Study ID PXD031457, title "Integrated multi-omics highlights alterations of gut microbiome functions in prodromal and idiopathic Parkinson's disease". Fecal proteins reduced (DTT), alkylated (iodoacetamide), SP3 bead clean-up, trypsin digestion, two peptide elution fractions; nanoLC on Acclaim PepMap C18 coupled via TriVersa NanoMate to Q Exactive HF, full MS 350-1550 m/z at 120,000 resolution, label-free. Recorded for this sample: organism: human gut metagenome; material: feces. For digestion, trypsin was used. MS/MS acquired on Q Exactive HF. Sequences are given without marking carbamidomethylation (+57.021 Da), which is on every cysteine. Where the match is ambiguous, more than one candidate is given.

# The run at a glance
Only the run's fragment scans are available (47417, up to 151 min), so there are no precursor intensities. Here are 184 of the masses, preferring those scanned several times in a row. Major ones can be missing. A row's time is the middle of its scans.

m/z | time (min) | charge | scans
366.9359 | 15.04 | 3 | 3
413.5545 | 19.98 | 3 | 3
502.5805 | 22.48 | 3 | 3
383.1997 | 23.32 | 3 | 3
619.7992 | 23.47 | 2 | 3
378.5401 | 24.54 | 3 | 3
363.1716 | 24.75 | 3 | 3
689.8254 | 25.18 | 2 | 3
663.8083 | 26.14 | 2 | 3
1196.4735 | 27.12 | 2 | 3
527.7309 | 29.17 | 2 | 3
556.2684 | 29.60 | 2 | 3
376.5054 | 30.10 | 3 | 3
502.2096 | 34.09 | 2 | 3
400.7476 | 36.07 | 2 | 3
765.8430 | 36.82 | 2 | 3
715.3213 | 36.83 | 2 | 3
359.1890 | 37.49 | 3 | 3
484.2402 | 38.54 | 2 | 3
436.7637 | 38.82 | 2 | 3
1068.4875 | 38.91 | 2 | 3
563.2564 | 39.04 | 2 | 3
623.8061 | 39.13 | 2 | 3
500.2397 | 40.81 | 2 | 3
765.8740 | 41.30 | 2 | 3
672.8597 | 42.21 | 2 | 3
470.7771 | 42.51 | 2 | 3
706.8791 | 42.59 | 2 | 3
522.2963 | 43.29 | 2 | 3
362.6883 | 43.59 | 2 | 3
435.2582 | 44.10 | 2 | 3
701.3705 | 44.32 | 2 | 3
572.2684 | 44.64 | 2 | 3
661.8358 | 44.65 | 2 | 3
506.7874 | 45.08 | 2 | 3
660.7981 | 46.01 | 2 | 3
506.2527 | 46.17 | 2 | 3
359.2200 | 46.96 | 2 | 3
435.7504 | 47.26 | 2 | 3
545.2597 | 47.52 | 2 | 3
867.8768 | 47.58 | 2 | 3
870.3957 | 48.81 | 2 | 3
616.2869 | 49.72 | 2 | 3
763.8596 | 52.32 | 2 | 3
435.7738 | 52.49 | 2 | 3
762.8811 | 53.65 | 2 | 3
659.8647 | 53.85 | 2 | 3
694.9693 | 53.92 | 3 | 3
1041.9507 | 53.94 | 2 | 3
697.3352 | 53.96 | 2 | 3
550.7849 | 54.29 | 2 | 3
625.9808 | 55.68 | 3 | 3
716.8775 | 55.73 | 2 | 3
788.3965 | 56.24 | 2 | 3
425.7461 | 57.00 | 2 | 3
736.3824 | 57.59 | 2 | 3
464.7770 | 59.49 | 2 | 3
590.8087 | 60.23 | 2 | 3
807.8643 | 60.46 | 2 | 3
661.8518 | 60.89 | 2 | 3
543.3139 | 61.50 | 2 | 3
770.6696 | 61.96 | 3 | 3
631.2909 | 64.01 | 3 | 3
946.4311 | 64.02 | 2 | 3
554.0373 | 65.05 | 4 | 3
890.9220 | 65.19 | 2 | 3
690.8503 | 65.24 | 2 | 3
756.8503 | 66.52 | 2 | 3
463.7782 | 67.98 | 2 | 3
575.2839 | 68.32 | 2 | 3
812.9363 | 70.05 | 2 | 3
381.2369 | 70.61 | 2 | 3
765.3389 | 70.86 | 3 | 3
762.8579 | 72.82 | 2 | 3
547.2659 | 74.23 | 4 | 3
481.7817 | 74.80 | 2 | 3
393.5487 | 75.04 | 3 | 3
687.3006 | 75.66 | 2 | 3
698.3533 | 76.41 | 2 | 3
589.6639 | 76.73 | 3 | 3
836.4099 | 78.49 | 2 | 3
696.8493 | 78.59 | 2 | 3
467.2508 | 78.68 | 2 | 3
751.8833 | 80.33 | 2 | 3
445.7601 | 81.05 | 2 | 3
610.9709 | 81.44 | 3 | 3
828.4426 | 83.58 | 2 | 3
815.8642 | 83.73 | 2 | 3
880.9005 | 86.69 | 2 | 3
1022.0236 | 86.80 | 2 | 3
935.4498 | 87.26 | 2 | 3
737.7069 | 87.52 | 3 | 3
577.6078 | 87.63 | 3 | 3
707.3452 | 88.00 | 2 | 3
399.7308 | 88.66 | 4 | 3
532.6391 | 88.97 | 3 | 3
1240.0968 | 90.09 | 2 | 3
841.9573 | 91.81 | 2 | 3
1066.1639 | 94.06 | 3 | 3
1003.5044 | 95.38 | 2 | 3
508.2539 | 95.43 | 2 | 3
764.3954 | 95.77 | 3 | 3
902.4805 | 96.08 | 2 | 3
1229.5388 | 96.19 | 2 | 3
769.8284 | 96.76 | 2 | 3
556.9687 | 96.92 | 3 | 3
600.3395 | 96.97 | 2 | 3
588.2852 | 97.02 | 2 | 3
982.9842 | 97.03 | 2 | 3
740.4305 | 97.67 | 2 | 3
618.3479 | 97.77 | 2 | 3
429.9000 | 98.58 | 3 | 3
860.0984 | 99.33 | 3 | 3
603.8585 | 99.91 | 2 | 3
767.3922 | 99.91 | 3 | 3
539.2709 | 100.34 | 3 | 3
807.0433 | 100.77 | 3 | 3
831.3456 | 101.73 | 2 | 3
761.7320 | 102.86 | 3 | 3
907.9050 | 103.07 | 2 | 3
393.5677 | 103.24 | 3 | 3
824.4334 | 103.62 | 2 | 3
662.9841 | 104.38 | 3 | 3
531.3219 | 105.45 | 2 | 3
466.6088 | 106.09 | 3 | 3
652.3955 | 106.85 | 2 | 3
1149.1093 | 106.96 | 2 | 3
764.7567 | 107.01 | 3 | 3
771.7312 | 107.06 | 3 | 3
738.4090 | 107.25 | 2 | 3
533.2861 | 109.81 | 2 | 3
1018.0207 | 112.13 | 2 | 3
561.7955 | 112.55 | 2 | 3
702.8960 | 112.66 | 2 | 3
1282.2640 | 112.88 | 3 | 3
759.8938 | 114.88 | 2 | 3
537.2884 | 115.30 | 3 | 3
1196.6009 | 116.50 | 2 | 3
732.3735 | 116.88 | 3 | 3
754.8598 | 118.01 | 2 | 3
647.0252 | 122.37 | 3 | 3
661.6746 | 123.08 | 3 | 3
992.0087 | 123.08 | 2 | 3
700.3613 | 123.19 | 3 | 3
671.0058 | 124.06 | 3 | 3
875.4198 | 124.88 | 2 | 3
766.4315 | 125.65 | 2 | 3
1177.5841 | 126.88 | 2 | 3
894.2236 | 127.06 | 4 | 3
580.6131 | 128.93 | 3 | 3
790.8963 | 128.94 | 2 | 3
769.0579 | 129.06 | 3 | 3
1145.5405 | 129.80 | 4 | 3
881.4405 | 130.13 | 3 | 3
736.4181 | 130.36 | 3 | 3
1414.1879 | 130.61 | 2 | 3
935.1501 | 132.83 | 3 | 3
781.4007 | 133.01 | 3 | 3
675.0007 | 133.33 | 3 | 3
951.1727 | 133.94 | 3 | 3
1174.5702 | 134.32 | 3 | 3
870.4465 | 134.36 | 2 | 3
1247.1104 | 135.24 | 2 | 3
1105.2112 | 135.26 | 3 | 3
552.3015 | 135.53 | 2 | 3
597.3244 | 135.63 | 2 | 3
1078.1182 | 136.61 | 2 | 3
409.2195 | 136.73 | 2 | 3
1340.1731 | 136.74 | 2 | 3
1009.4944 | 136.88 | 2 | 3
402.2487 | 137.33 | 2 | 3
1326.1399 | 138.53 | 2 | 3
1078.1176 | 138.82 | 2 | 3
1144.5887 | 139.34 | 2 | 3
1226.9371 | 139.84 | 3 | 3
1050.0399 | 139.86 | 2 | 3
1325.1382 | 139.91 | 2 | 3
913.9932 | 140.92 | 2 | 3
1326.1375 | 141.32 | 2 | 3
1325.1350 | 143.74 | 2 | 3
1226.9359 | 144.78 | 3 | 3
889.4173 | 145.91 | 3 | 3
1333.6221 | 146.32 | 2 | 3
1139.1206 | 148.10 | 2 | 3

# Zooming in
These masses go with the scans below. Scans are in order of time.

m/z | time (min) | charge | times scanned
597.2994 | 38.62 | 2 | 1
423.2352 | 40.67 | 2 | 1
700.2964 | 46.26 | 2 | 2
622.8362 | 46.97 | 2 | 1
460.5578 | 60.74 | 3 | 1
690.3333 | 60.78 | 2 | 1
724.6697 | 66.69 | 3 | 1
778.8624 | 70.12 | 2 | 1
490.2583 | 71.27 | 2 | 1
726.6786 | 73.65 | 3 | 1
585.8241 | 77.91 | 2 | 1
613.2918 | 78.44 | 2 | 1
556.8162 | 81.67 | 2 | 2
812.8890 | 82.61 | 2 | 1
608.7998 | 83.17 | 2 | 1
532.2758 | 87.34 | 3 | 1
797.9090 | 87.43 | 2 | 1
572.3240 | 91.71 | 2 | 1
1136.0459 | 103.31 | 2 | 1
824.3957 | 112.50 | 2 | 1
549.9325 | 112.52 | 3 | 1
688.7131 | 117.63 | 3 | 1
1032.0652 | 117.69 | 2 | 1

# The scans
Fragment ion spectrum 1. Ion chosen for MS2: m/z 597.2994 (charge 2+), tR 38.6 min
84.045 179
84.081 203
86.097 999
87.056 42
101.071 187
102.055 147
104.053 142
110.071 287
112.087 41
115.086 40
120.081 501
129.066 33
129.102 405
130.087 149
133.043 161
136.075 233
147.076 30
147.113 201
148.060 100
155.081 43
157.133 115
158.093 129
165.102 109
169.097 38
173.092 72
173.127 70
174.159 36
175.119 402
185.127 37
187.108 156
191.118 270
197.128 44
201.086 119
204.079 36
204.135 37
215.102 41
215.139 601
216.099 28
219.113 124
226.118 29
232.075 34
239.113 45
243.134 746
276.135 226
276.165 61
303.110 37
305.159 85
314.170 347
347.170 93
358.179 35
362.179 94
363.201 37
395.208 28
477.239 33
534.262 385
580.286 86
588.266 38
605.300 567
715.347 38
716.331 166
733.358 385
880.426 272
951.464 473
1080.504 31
Sequence: LEAFQAGNSTR
Confidence: confident, 99%
Interpreted peaks: imm(E-H2O) 84.045 | imm(L/I) 86.097 | imm(N) 87.056 | imm(Q) 101.071 | imm(E) 102.055 | imm(R-NH3) 112.087 | imm(F) 120.081 | internal AG 129.066 | y1-NH3 158.093 | internal EA-CO 173.092 | y1 175.119 | internal AF-CO 191.118 | internal EA 201.086 | a2 215.139 | internal AF 219.113 | b2 243.134 | internal FQ 276.135 | y2 276.165 | b3 314.170 | internal AFQ 347.170 | y7-H2O++ 358.179 | y3 363.201 | y4 477.239 | y5 534.262 | y6 605.300 | y7-H2O 715.347 | y7-NH3 716.331 | y7 733.358 | y8 880.426 | y9 951.464 | y10 1080.504

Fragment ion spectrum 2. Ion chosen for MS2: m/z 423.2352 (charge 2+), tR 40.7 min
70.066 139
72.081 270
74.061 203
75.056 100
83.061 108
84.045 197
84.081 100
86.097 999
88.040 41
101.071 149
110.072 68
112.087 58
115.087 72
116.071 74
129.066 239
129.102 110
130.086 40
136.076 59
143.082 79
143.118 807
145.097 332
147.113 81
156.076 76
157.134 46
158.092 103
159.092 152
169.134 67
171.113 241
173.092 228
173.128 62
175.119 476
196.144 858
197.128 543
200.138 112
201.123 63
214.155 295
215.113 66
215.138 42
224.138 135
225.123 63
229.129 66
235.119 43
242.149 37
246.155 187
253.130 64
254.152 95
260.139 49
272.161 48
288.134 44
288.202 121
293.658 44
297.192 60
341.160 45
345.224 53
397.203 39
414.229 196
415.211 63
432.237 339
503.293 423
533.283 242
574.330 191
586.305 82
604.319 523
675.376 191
Sequence: QIATWAR
Confidence: confident, 99%
Interpreted peaks: imm(T) 74.061 | imm(Q-NH3) 84.045 | imm(L/I) 86.097 | a1 101.071 | imm(R-NH3) 112.087 | y1-NH3 158.092 | imm(W) 159.092 | y1 175.119 | a2 214.155 | b2-H2O 224.138 | b2-NH3 225.123 | y2-NH3 229.129 | b2 242.149 | y2 246.155 | y5-H2O++ 293.658 | y3-NH3 415.211 | y3 432.237 | y4 533.283 | y5-H2O 586.305 | y5 604.319

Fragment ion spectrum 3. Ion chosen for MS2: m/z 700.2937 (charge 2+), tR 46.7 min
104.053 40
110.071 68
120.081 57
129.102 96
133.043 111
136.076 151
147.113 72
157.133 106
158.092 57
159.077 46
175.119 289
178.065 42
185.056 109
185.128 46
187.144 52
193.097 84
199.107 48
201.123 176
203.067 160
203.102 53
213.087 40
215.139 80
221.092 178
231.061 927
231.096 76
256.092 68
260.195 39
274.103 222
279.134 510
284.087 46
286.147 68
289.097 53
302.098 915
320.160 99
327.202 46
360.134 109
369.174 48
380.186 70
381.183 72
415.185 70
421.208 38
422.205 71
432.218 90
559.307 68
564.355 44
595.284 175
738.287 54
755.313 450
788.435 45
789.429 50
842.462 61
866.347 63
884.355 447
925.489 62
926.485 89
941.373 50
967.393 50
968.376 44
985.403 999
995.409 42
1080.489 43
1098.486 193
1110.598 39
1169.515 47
Sequence: DDALTECYEQR
Confidence: confident, 99%
Interpreted peaks: imm(C(cam)) 133.043 | imm(Y) 136.076 | internal AL-CO 157.133 | y1-NH3 158.092 | y1 175.119 | internal AL 185.128 | internal LT-CO 187.144 | a2 203.067 | internal TE-CO 203.102 | internal TE-H2O 213.087 | internal LT 215.139 | b2 231.061 | internal TE 231.096 | a3 274.103 | b3-H2O 284.087 | y2-NH3 286.147 | b3 302.098 | b4 415.185 | y3 432.218 | y4 595.284 | y5-NH3 738.287 | y5 755.313 | y6-H2O 866.347 | y6 884.355 | y7-H2O 967.393 | y7 985.403 | y8 1098.486 | y9 1169.515

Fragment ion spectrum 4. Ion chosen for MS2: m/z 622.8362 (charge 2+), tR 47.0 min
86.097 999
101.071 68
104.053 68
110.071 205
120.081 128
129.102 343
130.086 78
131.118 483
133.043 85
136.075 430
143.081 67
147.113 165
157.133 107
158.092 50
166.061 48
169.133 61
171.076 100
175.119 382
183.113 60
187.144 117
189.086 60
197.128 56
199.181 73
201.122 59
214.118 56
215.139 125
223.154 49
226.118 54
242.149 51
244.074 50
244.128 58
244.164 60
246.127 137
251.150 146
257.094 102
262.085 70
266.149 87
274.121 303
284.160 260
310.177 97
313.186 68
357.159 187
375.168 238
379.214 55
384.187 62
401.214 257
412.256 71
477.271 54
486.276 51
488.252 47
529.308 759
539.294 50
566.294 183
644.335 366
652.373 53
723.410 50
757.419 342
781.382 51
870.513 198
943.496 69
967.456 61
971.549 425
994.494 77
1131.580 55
Sequence: LCTLLDKPER
Confidence: leaning, 75%
Other possibilities: ICTLLDKPER, doubtful, 25%
Interpreted peaks (top candidate): imm(L/I) 86.097 | imm(C(cam)) 133.043 | y1-NH3 158.092 | y1 175.119 | internal TL-CO 187.144 | internal TL-H2O 197.128 | internal TL 215.139 | internal CT-H2O 244.074 | internal DK 244.128 | a2 246.127 | internal CT 262.085 | b2 274.121 | b3-H2O 357.159 | b3 375.168 | y6++ 379.214 | y3-NH3 384.187 | y3 401.214 | y8-H2O++ 477.271 | y8++ 486.276 | b4 488.252 | y4 529.308 | y9++ 566.294 | y5 644.335 | y6 757.419 | y8 971.549 | y9 1131.580

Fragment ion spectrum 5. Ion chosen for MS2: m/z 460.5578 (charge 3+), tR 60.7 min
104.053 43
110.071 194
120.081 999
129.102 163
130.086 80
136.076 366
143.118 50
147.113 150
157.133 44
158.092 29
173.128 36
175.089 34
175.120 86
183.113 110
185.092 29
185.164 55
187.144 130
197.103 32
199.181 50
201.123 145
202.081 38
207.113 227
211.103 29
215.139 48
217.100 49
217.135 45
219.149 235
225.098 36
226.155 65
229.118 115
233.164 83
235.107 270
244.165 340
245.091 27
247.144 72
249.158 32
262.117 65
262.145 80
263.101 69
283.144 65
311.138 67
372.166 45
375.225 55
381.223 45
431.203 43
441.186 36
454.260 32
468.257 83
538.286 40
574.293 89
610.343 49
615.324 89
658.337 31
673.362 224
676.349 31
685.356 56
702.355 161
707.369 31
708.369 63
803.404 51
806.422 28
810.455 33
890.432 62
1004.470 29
Sequence: LDFNSTSFSHPK
Confidence: confident, 99%
Interpreted peaks: imm(H) 110.071 | imm(F) 120.081 | y1-H2O 129.102 | y1-NH3 130.086 | y1 147.113 | internal SH-CO 197.103 | a2 201.123 | internal NS 202.081 | internal SF-CO 207.113 | internal SH 225.098 | y2-H2O 226.155 | b2 229.118 | internal SF 235.107 | y2 244.165 | internal FN 262.117 | internal DF 263.101 | internal FSH 372.166 | y3 381.223 | y4 468.257 | y5 615.324 | y6 702.355 | y7 803.404 | y8 890.432 | y9 1004.470

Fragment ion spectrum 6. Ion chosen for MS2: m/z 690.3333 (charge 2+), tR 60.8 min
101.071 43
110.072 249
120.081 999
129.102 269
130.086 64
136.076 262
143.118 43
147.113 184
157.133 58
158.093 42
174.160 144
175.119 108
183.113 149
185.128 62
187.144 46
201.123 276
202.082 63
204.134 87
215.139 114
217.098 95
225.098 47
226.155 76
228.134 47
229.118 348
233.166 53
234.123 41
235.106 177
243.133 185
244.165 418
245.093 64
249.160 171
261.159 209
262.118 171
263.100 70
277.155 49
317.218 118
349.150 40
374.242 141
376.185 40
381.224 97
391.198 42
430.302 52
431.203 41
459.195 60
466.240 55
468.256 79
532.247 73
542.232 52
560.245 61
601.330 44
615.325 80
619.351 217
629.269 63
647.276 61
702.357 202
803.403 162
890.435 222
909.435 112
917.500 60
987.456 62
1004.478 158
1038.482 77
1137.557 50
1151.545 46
The same neutral mass as scan 5, in a different charge state and at about the same time. Shared peaks include that scan's y2, y3, y4, y5, y6, y7, y8 and y9.
Sequence: LDFNSTSFSHPK
Confidence: confident, 99%
Interpreted peaks: imm(H) 110.072 | imm(F) 120.081 | y1-H2O 129.102 | y1-NH3 130.086 | y1 147.113 | a2 201.123 | internal NS 202.082 | internal SF-H2O 217.098 | internal SH 225.098 | y2-H2O 226.155 | b2 229.118 | internal FN-CO 234.123 | internal SF 235.106 | y2 244.165 | internal FN 262.118 | internal DF 263.100 | internal FNS 349.150 | b3 376.185 | y3 381.224 | internal SFSH 459.195 | y4 468.256 | y5 615.325 | y6 702.357 | y7 803.403 | y8 890.435 | y9-NH3 987.456 | y9 1004.478 | y10 1151.545

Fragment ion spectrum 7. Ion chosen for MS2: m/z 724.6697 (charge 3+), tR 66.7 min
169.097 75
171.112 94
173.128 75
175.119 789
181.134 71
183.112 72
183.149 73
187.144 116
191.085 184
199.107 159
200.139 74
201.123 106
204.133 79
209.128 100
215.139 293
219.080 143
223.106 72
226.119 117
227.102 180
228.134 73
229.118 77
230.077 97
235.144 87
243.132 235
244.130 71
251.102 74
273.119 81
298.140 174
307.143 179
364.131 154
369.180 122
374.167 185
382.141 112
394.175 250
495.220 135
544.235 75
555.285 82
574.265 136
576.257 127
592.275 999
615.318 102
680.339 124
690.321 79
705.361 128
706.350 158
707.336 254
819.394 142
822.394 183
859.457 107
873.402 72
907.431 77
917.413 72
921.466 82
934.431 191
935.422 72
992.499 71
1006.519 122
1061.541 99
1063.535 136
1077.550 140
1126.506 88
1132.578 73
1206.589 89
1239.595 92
Sequence: MSYVNKDDATLDNLPTSCK
Confidence: tentative, 50%
Other possibilities: MSYVNKDDATLDNIPTSCK, tentative, 50%
Interpreted peaks (top candidate): a2 191.085 | b2 219.080 | y2 307.143 | b3-H2O 364.131 | b3 382.141 | y3 394.175 | y4 495.220 | y5-H2O 574.265 | y5 592.275 | y6 705.361 | y7 819.394 | y8-NH3 917.413 | y8 934.431

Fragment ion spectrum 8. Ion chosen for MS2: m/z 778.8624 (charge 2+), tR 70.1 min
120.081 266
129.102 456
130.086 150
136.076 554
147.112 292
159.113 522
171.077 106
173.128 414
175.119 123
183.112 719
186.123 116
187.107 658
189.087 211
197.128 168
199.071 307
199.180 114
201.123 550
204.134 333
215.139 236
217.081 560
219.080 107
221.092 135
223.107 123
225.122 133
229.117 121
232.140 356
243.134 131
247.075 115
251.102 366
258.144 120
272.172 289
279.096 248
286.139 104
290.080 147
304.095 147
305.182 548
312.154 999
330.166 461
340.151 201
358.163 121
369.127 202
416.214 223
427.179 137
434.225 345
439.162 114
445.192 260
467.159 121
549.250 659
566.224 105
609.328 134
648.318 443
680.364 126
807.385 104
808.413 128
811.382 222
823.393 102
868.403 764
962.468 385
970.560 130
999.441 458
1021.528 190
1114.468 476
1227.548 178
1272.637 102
Sequence: ISELDMGYVDETGK
Confidence: confident, 99%
Interpreted peaks: y1-H2O 129.102 | y1-NH3 130.086 | imm(Y) 136.076 | y1 147.112 | a2 173.128 | b2-H2O 183.112 | y2-H2O 186.123 | y2-NH3 187.107 | internal SE-CO 189.087 | internal SE-H2O 199.071 | b2 201.123 | y2 204.134 | internal EL-CO 215.139 | internal SE 217.081 | internal DM-CO 219.080 | internal GY 221.092 | internal EL-H2O 225.122 | internal LD 229.117 | internal EL 243.134 | internal DM 247.075 | internal DMG 304.095 | y3 305.182 | b3-H2O 312.154 | b3 330.166 | y4-H2O 416.214 | y4 434.225 | internal SELD 445.192 | internal DMGY 467.159 | y5 549.250 | y6 648.318 | y7 811.382 | y8 868.403 | y9 999.441 | y10 1114.468 | y11 1227.548

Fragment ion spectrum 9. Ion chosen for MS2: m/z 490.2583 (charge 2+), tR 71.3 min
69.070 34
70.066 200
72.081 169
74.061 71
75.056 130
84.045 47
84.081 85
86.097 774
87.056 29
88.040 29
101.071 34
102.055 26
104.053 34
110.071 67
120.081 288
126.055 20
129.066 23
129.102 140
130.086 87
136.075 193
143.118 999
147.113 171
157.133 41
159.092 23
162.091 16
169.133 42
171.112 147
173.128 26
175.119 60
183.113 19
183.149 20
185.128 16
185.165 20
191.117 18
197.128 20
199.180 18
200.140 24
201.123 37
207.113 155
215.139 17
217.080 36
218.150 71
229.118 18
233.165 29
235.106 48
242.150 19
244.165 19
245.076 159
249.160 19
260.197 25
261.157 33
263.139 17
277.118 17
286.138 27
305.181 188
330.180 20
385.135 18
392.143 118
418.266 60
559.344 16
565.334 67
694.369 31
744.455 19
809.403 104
Sequence: GIDEFLSAK
Confidence: confident, 99%
Interpreted peaks: imm(E-H2O) 84.045 | imm(K-NH3) 84.081 | imm(L/I) 86.097 | imm(D) 88.040 | imm(E) 102.055 | imm(F) 120.081 | y1-H2O 129.102 | y1-NH3 130.086 | a2 143.118 | y1 147.113 | b2 171.112 | y2-H2O 200.140 | y2-NH3 201.123 | internal DE-CO 217.080 | y2 218.150 | internal ID 229.118 | internal DE 245.076 | internal EF 277.118 | b3 286.138 | y3 305.181 | internal DEF 392.143 | y4 418.266 | y5 565.334 | y6 694.369 | y7 809.403

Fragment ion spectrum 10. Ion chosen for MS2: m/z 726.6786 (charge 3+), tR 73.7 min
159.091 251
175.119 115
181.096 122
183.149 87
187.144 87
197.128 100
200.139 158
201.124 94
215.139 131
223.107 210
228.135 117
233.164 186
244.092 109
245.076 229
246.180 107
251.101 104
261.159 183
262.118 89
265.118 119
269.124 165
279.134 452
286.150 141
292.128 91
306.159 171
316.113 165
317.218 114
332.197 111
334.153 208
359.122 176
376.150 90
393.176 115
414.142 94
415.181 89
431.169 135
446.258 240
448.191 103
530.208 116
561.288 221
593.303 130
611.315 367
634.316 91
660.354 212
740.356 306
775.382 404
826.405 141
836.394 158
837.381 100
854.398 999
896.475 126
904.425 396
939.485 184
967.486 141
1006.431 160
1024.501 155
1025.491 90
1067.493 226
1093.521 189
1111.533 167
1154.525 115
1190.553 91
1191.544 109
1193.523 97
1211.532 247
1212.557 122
Sequence: ERPIDENLGSYEDVDEAVK
Confidence: confident, 99%
Interpreted peaks: internal NL-CO 200.139 | internal SY-CO 223.107 | internal NL 228.135 | internal EN 244.092 | internal DE 245.076 | y2 246.180 | internal SY 251.101 | b2-NH3 269.124 | b2 286.150 | b5++ 306.159 | internal DEA 316.113 | y3 317.218 | internal DEN 359.122 | internal VDEA 415.181 | y4 446.258 | y5 561.288 | b5-H2O 593.303 | b5 611.315 | y6 660.354 | b6 740.356 | y7 775.382 | a7 826.405 | b7-H2O 836.394 | b7-NH3 837.381 | b7 854.398 | y8 904.425 | a8 939.485 | b8 967.486 | b9 1024.501 | y9 1067.493 | b10-H2O 1093.521 | b10 1111.533 | y10 1154.525 | y11-H2O 1193.523 | y11 1211.532

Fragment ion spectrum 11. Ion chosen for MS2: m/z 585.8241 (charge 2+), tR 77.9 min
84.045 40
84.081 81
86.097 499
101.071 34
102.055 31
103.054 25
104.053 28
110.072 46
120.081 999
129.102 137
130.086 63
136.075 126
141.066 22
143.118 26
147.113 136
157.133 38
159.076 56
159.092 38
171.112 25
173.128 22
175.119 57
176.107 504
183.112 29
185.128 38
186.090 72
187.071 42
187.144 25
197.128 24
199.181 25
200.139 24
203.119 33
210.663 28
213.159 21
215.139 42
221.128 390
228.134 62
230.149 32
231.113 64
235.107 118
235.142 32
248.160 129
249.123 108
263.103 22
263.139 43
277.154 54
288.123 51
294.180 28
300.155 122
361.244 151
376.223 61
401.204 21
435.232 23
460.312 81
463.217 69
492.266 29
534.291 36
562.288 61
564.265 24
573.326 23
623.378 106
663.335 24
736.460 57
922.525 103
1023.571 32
Sequence: unassigned

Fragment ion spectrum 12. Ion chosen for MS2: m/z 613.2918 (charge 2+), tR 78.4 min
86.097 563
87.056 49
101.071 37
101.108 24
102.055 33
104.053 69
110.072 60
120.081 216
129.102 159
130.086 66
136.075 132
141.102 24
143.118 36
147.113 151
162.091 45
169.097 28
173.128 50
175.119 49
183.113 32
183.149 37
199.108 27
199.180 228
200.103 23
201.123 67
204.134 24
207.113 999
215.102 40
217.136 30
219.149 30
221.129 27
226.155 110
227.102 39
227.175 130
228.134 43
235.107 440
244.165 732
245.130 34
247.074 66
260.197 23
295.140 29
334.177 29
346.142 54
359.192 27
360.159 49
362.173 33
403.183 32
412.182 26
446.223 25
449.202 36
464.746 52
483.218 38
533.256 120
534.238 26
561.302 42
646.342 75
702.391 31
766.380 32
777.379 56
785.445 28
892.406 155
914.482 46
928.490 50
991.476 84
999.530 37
Sequence: SFVDMLSSDPK
Confidence: confident, 99%
Interpreted peaks: imm(L/I) 86.097 | imm(K) 101.108 | imm(M) 104.053 | imm(F) 120.081 | y1-H2O 129.102 | y1-NH3 130.086 | y1 147.113 | internal LS-CO 173.128 | internal LS-H2O 183.113 | internal LS 201.123 | a2 207.113 | internal VD 215.102 | internal ML-CO 217.136 | y2-H2O 226.155 | b2 235.107 | y2 244.165 | internal ML 245.130 | internal DM 247.074 | b3 334.177 | internal VDM 346.142 | y3 359.192 | internal DML 360.159 | internal FVD 362.173 | internal LSSD 403.183 | y4 446.223 | b4 449.202 | y5 533.256 | y6 646.342 | y7 777.379 | y8 892.406 | y9 991.476

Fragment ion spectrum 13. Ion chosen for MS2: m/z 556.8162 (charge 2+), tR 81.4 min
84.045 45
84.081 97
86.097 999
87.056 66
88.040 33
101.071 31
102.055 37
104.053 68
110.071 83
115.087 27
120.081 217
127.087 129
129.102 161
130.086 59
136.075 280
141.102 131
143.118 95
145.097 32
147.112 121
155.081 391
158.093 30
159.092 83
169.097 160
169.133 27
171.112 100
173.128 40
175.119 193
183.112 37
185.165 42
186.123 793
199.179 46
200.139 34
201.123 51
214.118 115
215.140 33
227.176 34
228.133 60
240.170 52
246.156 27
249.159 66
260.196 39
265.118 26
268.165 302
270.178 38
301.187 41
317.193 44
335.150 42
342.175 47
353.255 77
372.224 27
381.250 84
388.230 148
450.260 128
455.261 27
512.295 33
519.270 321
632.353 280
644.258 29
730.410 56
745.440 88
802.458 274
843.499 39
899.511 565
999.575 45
Sequence: NVPGLLMAAAR
Confidence: confident, 99%
Interpreted peaks: imm(L/I) 86.097 | a1 87.056 | imm(M) 104.053 | internal PG-CO 127.087 | internal GL-CO 143.118 | internal PG 155.081 | y1-NH3 158.093 | internal GL 171.112 | y1 175.119 | a2 186.123 | internal LL-CO 199.179 | b2 214.118 | internal LL 227.176 | y2 246.156 | internal PGL 268.165 | y3 317.193 | internal PGLL 381.250 | y4 388.230 | y9++ 450.260 | y5 519.270 | y6 632.353 | y7 745.440 | y8 802.458 | y9 899.511

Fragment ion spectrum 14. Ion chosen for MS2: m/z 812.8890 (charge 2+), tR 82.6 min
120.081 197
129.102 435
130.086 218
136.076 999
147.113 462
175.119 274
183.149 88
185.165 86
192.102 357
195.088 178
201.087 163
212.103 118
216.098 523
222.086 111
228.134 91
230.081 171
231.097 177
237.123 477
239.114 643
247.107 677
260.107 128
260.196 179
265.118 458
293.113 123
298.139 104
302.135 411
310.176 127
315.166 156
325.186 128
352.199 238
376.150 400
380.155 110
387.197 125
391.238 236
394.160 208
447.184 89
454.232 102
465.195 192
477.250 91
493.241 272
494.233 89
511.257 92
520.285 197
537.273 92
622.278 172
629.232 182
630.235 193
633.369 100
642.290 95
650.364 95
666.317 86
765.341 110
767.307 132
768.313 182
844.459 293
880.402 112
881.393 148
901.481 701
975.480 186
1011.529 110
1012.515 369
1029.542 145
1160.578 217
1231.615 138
Sequence: YTEAMQGPNLEMLK
Confidence: confident, 99%
Interpreted peaks: y1-H2O 129.102 | y1-NH3 130.086 | imm(Y) 136.076 | y1 147.113 | internal EA 201.087 | internal PN 212.103 | internal NL 228.134 | internal TE 231.097 | a2 237.123 | b2-H2O 247.107 | internal MQ 260.107 | y2 260.196 | b2 265.118 | internal TEA 302.135 | internal PNL 325.186 | b3-H2O 376.150 | y3 391.238 | b3 394.160 | b4-H2O 447.184 | internal PNLE 454.232 | b4 465.195 | y4 520.285 | y5 633.369 | y7 844.459 | y8 901.481 | y9-H2O 1011.529 | y9-NH3 1012.515 | y9 1029.542 | y10 1160.578 | y11 1231.615
Another precursor seems to contribute: THLANLPIYYEYK/2 at m/z 812.92, with b2 239.114 | y2 310.176 | b3 352.199 | b6 650.364 | y5 765.341 | y7 975.480

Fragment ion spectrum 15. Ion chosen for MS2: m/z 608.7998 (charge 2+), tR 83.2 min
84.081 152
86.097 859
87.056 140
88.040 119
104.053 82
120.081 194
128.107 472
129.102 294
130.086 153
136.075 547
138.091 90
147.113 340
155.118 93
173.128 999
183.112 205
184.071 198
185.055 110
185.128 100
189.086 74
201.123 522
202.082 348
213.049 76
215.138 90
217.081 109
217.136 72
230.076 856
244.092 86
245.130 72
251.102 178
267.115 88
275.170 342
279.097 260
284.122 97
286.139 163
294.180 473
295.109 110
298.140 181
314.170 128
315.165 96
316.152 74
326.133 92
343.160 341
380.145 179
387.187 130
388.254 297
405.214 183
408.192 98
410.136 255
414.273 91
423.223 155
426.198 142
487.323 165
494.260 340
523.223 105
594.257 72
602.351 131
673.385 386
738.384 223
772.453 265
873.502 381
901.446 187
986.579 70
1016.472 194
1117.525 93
Sequence: VTDYMLAEFK
Confidence: confident, 99%
Interpreted peaks: imm(K-NH3) 84.081 | imm(L/I) 86.097 | imm(D) 88.040 | imm(M) 104.053 | imm(F) 120.081 | y1-H2O 129.102 | y1-NH3 130.086 | imm(Y) 136.075 | y1 147.113 | a2 173.128 | b2-H2O 183.112 | internal LA 185.128 | internal TD-CO 189.086 | b2 201.123 | internal TD 217.081 | internal ML-CO 217.136 | internal ML 245.130 | internal DY-CO 251.102 | internal YM-CO 267.115 | internal DY 279.097 | y2 294.180 | internal YM 295.109 | b3-H2O 298.140 | internal LAE 314.170 | b3 316.152 | internal TDY 380.145 | y3-H2O 405.214 | internal YML 408.192 | internal DYM 410.136 | y3 423.223 | y4 494.260 | internal DYML 523.223 | y6 738.384 | y7 901.446 | y8 1016.472 | y9 1117.525

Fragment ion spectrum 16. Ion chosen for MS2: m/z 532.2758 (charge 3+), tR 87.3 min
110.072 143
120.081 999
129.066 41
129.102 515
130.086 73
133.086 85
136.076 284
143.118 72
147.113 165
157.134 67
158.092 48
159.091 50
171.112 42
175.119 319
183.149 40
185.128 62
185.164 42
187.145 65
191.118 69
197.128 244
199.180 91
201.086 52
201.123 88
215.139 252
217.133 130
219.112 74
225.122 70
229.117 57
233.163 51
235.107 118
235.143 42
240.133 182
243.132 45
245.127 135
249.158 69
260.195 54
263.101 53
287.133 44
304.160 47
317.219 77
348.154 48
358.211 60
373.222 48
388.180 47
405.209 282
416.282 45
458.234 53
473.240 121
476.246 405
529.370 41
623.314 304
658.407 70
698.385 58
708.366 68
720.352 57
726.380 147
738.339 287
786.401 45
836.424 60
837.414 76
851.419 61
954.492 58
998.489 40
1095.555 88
Sequence: ELEKPFLDFATER
Confidence: confident, 99%
Interpreted peaks: imm(F) 120.081 | y1-NH3 158.092 | y1 175.119 | internal FA-CO 191.118 | internal LD-CO 201.123 | a2 215.139 | internal PF-CO 217.133 | internal FA 219.112 | b2-H2O 225.122 | internal LD 229.117 | internal DF-CO 235.107 | b2 243.132 | internal PF 245.127 | internal DF 263.101 | y2-NH3 287.133 | y2 304.160 | internal PFL 358.211 | internal KPF 373.222 | y3-NH3 388.180 | y3 405.209 | y4-H2O 458.234 | internal PFLD 473.240 | y4 476.246 | y5 623.314 | b6-H2O 726.380 | y6 738.339 | y7 851.419 | b8-H2O 954.492 | y8 998.489 | y9 1095.555

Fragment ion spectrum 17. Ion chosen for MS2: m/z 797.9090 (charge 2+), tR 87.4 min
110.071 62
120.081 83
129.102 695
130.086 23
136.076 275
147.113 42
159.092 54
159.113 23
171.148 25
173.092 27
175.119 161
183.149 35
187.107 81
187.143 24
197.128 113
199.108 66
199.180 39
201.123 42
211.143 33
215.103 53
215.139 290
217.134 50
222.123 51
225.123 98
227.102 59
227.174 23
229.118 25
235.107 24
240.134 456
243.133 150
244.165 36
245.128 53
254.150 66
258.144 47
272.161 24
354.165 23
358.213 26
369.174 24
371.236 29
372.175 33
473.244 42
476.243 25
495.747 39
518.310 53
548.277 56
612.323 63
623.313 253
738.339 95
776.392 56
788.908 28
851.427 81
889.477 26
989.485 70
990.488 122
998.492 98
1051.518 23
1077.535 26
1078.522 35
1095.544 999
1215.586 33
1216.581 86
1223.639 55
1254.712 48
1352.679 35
Same neutral mass as scan 16, in a different charge state and at about the same time. Recurring here: that scan's b2, y1, y4, y5, y6, y7, y8 and y9.
Sequence: ELEKPFLDFATER
Confidence: confident, 99%
Interpreted peaks: imm(F) 120.081 | internal AT 173.092 | y1 175.119 | internal LD-CO 201.123 | a2 215.139 | internal PF-CO 217.134 | b2-H2O 225.123 | internal LD 229.118 | internal EK-H2O 240.134 | b2 243.133 | internal PF 245.128 | internal EK 258.144 | b3-H2O 354.165 | internal PFL 358.213 | b3 372.175 | y4 476.243 | y9++ 548.277 | y10++ 612.323 | y5 623.313 | y6 738.339 | precursor-H2O++ 788.908 | y7 851.427 | y8 998.492 | y9-H2O 1077.535 | y9-NH3 1078.522 | y9 1095.544 | y10 1223.639 | y11 1352.679

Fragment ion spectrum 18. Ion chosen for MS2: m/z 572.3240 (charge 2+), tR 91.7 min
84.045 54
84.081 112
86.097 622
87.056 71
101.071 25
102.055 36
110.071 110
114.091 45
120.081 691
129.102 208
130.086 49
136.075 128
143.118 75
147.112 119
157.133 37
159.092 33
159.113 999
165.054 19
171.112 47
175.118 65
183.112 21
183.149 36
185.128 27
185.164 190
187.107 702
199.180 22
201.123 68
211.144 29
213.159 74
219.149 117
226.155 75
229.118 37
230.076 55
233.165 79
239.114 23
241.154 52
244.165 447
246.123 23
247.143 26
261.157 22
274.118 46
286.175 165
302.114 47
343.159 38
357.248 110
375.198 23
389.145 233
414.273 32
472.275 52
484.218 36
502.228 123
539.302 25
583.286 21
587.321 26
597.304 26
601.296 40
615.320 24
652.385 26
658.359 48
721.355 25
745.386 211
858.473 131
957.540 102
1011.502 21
Sequence: SVVLSWDLPK
Confidence: confident, 99%
Interpreted peaks: imm(K-NH3) 84.081 | imm(L/I) 86.097 | y1-H2O 129.102 | y1-NH3 130.086 | y1 147.112 | imm(W) 159.092 | a2 159.113 | internal LS-H2O 183.112 | internal LP-CO 183.149 | internal VL-CO 185.164 | b2 187.107 | internal LS 201.123 | internal LP 211.144 | internal VL 213.159 | y2-H2O 226.155 | internal DL 229.118 | y2 244.165 | internal SW-CO 246.123 | internal SW 274.118 | b3 286.175 | internal WD 302.114 | y3 357.248 | internal SWD 389.145 | y4 472.275 | internal LSWD 502.228 | y5 658.359 | y6 745.386 | y7 858.473 | y8 957.540

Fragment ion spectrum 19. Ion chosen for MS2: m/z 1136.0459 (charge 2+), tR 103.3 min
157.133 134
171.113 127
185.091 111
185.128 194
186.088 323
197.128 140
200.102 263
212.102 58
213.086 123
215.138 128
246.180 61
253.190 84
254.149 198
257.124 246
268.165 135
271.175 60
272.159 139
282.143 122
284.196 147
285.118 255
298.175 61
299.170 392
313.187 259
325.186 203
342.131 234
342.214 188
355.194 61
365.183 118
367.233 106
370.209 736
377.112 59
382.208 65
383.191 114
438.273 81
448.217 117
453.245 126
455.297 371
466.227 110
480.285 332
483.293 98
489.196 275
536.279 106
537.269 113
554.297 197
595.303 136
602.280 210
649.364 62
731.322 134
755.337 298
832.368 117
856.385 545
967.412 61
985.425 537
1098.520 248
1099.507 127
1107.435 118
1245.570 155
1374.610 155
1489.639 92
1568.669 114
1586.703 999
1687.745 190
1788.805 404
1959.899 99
Sequence: LAQGITTPDEFIETCDSFVK
Confidence: confident, 99%
Interpreted peaks: a2 157.133 | internal GI 171.113 | internal PD-CO 185.091 | b2 185.128 | internal QG 186.088 | internal IT-H2O 197.128 | internal AQ 200.102 | internal PD 213.086 | internal IT 215.138 | y2 246.180 | internal GIT-H2O 254.149 | internal AQG 257.124 | internal GIT 272.159 | internal QGI 299.170 | b3 313.187 | internal PDE 342.131 | a4 342.214 | b4 370.209 | internal TCD 377.112 | a5 455.297 | y4 480.285 | b5 483.293 | internal PDEF 489.196 | y5 595.303 | internal PDEFI 602.280 | internal PDEFIE 731.322 | y6 755.337 | y7 856.385 | y8-H2O 967.412 | y8 985.425 | y9 1098.520 | y10 1245.570 | y11 1374.610 | y12 1489.639 | y13-H2O 1568.669 | y13 1586.703 | y14 1687.745 | y15 1788.805

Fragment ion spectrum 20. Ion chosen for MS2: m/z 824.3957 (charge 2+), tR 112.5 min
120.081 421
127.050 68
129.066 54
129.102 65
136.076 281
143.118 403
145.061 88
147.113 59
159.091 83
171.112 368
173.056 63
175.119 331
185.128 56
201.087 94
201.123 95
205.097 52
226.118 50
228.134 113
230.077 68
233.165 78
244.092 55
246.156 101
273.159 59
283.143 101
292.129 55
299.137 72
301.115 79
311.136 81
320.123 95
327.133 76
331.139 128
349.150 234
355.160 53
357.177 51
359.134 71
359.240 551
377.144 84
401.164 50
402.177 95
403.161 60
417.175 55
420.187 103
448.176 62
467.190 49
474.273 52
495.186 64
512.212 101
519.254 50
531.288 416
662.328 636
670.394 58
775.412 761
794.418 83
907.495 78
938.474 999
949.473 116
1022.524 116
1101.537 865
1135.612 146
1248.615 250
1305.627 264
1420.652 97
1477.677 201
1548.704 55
Sequence: VAGN(deam)GFYYLMGDIAR
Confidence: confident, 99%
Interpreted peaks: imm(F) 120.081 | internal AG 129.066 | imm(Y) 136.076 | a2 143.118 | internal GN(deam)-CO 145.061 | b2 171.112 | internal GN(deam) 173.056 | y1 175.119 | internal IA 185.128 | internal GF 205.097 | b3 228.134 | internal GN(deam)G 230.077 | internal AGN(deam) 244.092 | y2 246.156 | internal FY-CO 283.143 | internal YY-CO 299.137 | internal AGN(deam)G 301.115 | internal FY 311.136 | internal N(deam)GF 320.123 | internal YY 327.133 | internal GDIA 357.177 | y3 359.240 | internal GN(deam)GF 377.144 | y5 531.288 | y6 662.328 | y7 775.412 | y8 938.474 | y9 1101.537 | y10 1248.615 | y11 1305.627 | y12 1420.652 | y13 1477.677 | y14 1548.704

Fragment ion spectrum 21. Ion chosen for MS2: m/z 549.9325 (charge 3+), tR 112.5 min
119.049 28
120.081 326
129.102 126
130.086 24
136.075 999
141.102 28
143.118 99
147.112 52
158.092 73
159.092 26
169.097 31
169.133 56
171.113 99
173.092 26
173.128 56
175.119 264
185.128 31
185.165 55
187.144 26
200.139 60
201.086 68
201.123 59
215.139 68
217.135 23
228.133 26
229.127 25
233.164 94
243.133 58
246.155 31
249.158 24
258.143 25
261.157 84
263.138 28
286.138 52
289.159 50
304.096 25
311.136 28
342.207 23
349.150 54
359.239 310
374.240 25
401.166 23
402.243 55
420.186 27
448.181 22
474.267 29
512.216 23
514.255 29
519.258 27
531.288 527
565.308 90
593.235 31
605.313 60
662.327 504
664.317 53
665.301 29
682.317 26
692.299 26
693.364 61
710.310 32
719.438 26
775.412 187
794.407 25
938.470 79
The same neutral mass as scan 20, at another charge and at about the same time. Recurring here: that scan's b3, y1, y2, y3, y5, y6, y7 and y8.
Sequence: VAGN(deam)GFYYLMGDIAR
Confidence: fairly confident, 95%
Interpreted peaks: imm(F) 120.081 | imm(Y) 136.075 | a2 143.118 | y1-NH3 158.092 | b2 171.113 | y1 175.119 | internal IA 185.128 | a3 200.139 | b3 228.133 | y2-NH3 229.127 | y2 246.155 | internal GDI 286.138 | internal MGD 304.096 | internal FY 311.136 | y3-NH3 342.207 | y3 359.239 | y4 474.267 | y5-NH3 514.255 | y5 531.288 | y6 662.327 | a7 682.317 | b7-H2O 692.299 | b7 710.310 | y7 775.412 | y8 938.470

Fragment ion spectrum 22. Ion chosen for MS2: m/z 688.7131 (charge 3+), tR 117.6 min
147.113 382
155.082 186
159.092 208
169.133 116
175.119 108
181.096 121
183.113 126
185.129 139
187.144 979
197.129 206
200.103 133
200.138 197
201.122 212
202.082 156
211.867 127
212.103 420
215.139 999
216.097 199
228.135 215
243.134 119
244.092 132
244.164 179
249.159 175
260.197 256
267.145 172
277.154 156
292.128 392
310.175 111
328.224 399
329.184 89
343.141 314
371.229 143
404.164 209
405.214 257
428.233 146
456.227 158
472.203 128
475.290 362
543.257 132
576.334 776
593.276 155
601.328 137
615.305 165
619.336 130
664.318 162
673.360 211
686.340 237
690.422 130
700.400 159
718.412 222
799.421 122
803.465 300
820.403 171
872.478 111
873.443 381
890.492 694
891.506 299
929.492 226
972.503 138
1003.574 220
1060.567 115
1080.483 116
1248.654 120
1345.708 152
Sequence: TLLYQVPGGMLSNLTSQLK isolated at M+1
Confidence: confident, 99%
Interpreted peaks: y1 147.113 | internal PG 155.082 | internal LS-H2O 183.113 | a2 187.144 | b2-H2O 197.129 | internal QV-CO 200.138 | internal LS 201.122 | internal SN 202.082 | internal PGG 212.103 | b2 215.139 | internal SQ 216.097 | internal QV 228.135 | internal LY-CO 249.159 | y2 260.197 | internal LY 277.154 | internal YQ 292.128 | b3 328.224 | internal NLT 329.184 | internal PGGM 343.141 | y3-NH3 371.229 | internal LYQ 405.214 | internal PGGML 456.227 | y4 475.290 | internal PGGMLS 543.257 | y5 576.334 | b5-H2O 601.328 | b5 619.336 | y13++ 673.360 | a6 690.422 | b6-H2O 700.400 | b6 718.412 | y7 803.465 | b8 872.478 | y8 890.492 | b9 929.492 | y9 1003.574 | y12 1248.654 | y13 1345.708

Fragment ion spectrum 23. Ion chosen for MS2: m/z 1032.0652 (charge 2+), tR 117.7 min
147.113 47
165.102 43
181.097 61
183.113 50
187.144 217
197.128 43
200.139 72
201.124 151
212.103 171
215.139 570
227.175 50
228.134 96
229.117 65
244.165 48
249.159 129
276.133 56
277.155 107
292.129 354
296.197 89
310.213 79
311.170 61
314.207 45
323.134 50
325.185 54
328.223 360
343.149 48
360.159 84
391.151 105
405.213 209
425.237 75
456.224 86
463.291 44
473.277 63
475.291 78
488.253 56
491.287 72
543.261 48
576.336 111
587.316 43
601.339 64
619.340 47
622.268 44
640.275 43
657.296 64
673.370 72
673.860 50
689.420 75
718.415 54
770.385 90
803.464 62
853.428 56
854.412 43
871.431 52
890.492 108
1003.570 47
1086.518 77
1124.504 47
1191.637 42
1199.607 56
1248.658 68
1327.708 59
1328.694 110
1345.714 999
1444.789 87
Sequence: TLLYQVPGGMLSNLTSQLK
Confidence: confident, 99%
Interpreted peaks: y1 147.113 | internal LS-H2O 183.113 | a2 187.144 | b2-H2O 197.128 | internal QV-CO 200.139 | internal LS 201.124 | internal PGG 212.103 | b2 215.139 | internal LL 227.175 | internal QV 228.134 | internal LY-CO 249.159 | internal LY 277.155 | internal YQ 292.129 | b3-H2O 310.213 | internal VPGG 311.170 | internal QVP 325.185 | b3 328.223 | internal LYQ 405.213 | a4 463.291 | b4-H2O 473.277 | y4 475.291 | internal YQVP 488.253 | b4 491.287 | internal PGGMLS 543.261 | y5 576.336 | y11-H2O++ 587.316 | b5-H2O 601.339 | b5 619.340 | y13++ 673.370 | y6 689.420 | b6 718.415 | y7 803.464 | y8 890.492 | y9 1003.570 | y11 1191.637 | y12 1248.658 | y13-H2O 1327.708 | y13-NH3 1328.694 | y13 1345.714 | y14 1444.789

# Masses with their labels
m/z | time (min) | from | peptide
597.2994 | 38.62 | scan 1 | LEAFQAGNSTR
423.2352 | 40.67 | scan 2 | QIATWAR
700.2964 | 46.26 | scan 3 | DDALTECYEQR
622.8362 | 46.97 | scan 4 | LCTLLDKPER (I or L uncertain)
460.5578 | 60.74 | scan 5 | LDFNSTSFSHPK
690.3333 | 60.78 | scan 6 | LDFNSTSFSHPK
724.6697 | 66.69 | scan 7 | MSYVNKDDATLDNLPTSCK (I or L uncertain)
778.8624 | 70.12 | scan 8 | ISELDMGYVDETGK
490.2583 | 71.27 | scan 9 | GIDEFLSAK
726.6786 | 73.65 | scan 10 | ERPIDENLGSYEDVDEAVK
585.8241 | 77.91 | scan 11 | not assigned
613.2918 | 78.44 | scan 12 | SFVDMLSSDPK
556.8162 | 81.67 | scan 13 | NVPGLLMAAAR
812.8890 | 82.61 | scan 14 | YTEAMQGPNLEMLK
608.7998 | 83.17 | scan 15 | VTDYMLAEFK
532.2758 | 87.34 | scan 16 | ELEKPFLDFATER
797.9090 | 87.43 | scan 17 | ELEKPFLDFATER
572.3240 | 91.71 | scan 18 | SVVLSWDLPK
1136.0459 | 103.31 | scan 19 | LAQGITTPDEFIETCDSFVK
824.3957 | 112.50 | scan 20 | VAGN(deam)GFYYLMGDIAR
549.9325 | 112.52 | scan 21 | VAGN(deam)GFYYLMGDIAR
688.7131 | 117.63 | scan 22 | TLLYQVPGGMLSNLTSQLK isolated at M+1
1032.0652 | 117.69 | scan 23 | TLLYQVPGGMLSNLTSQLK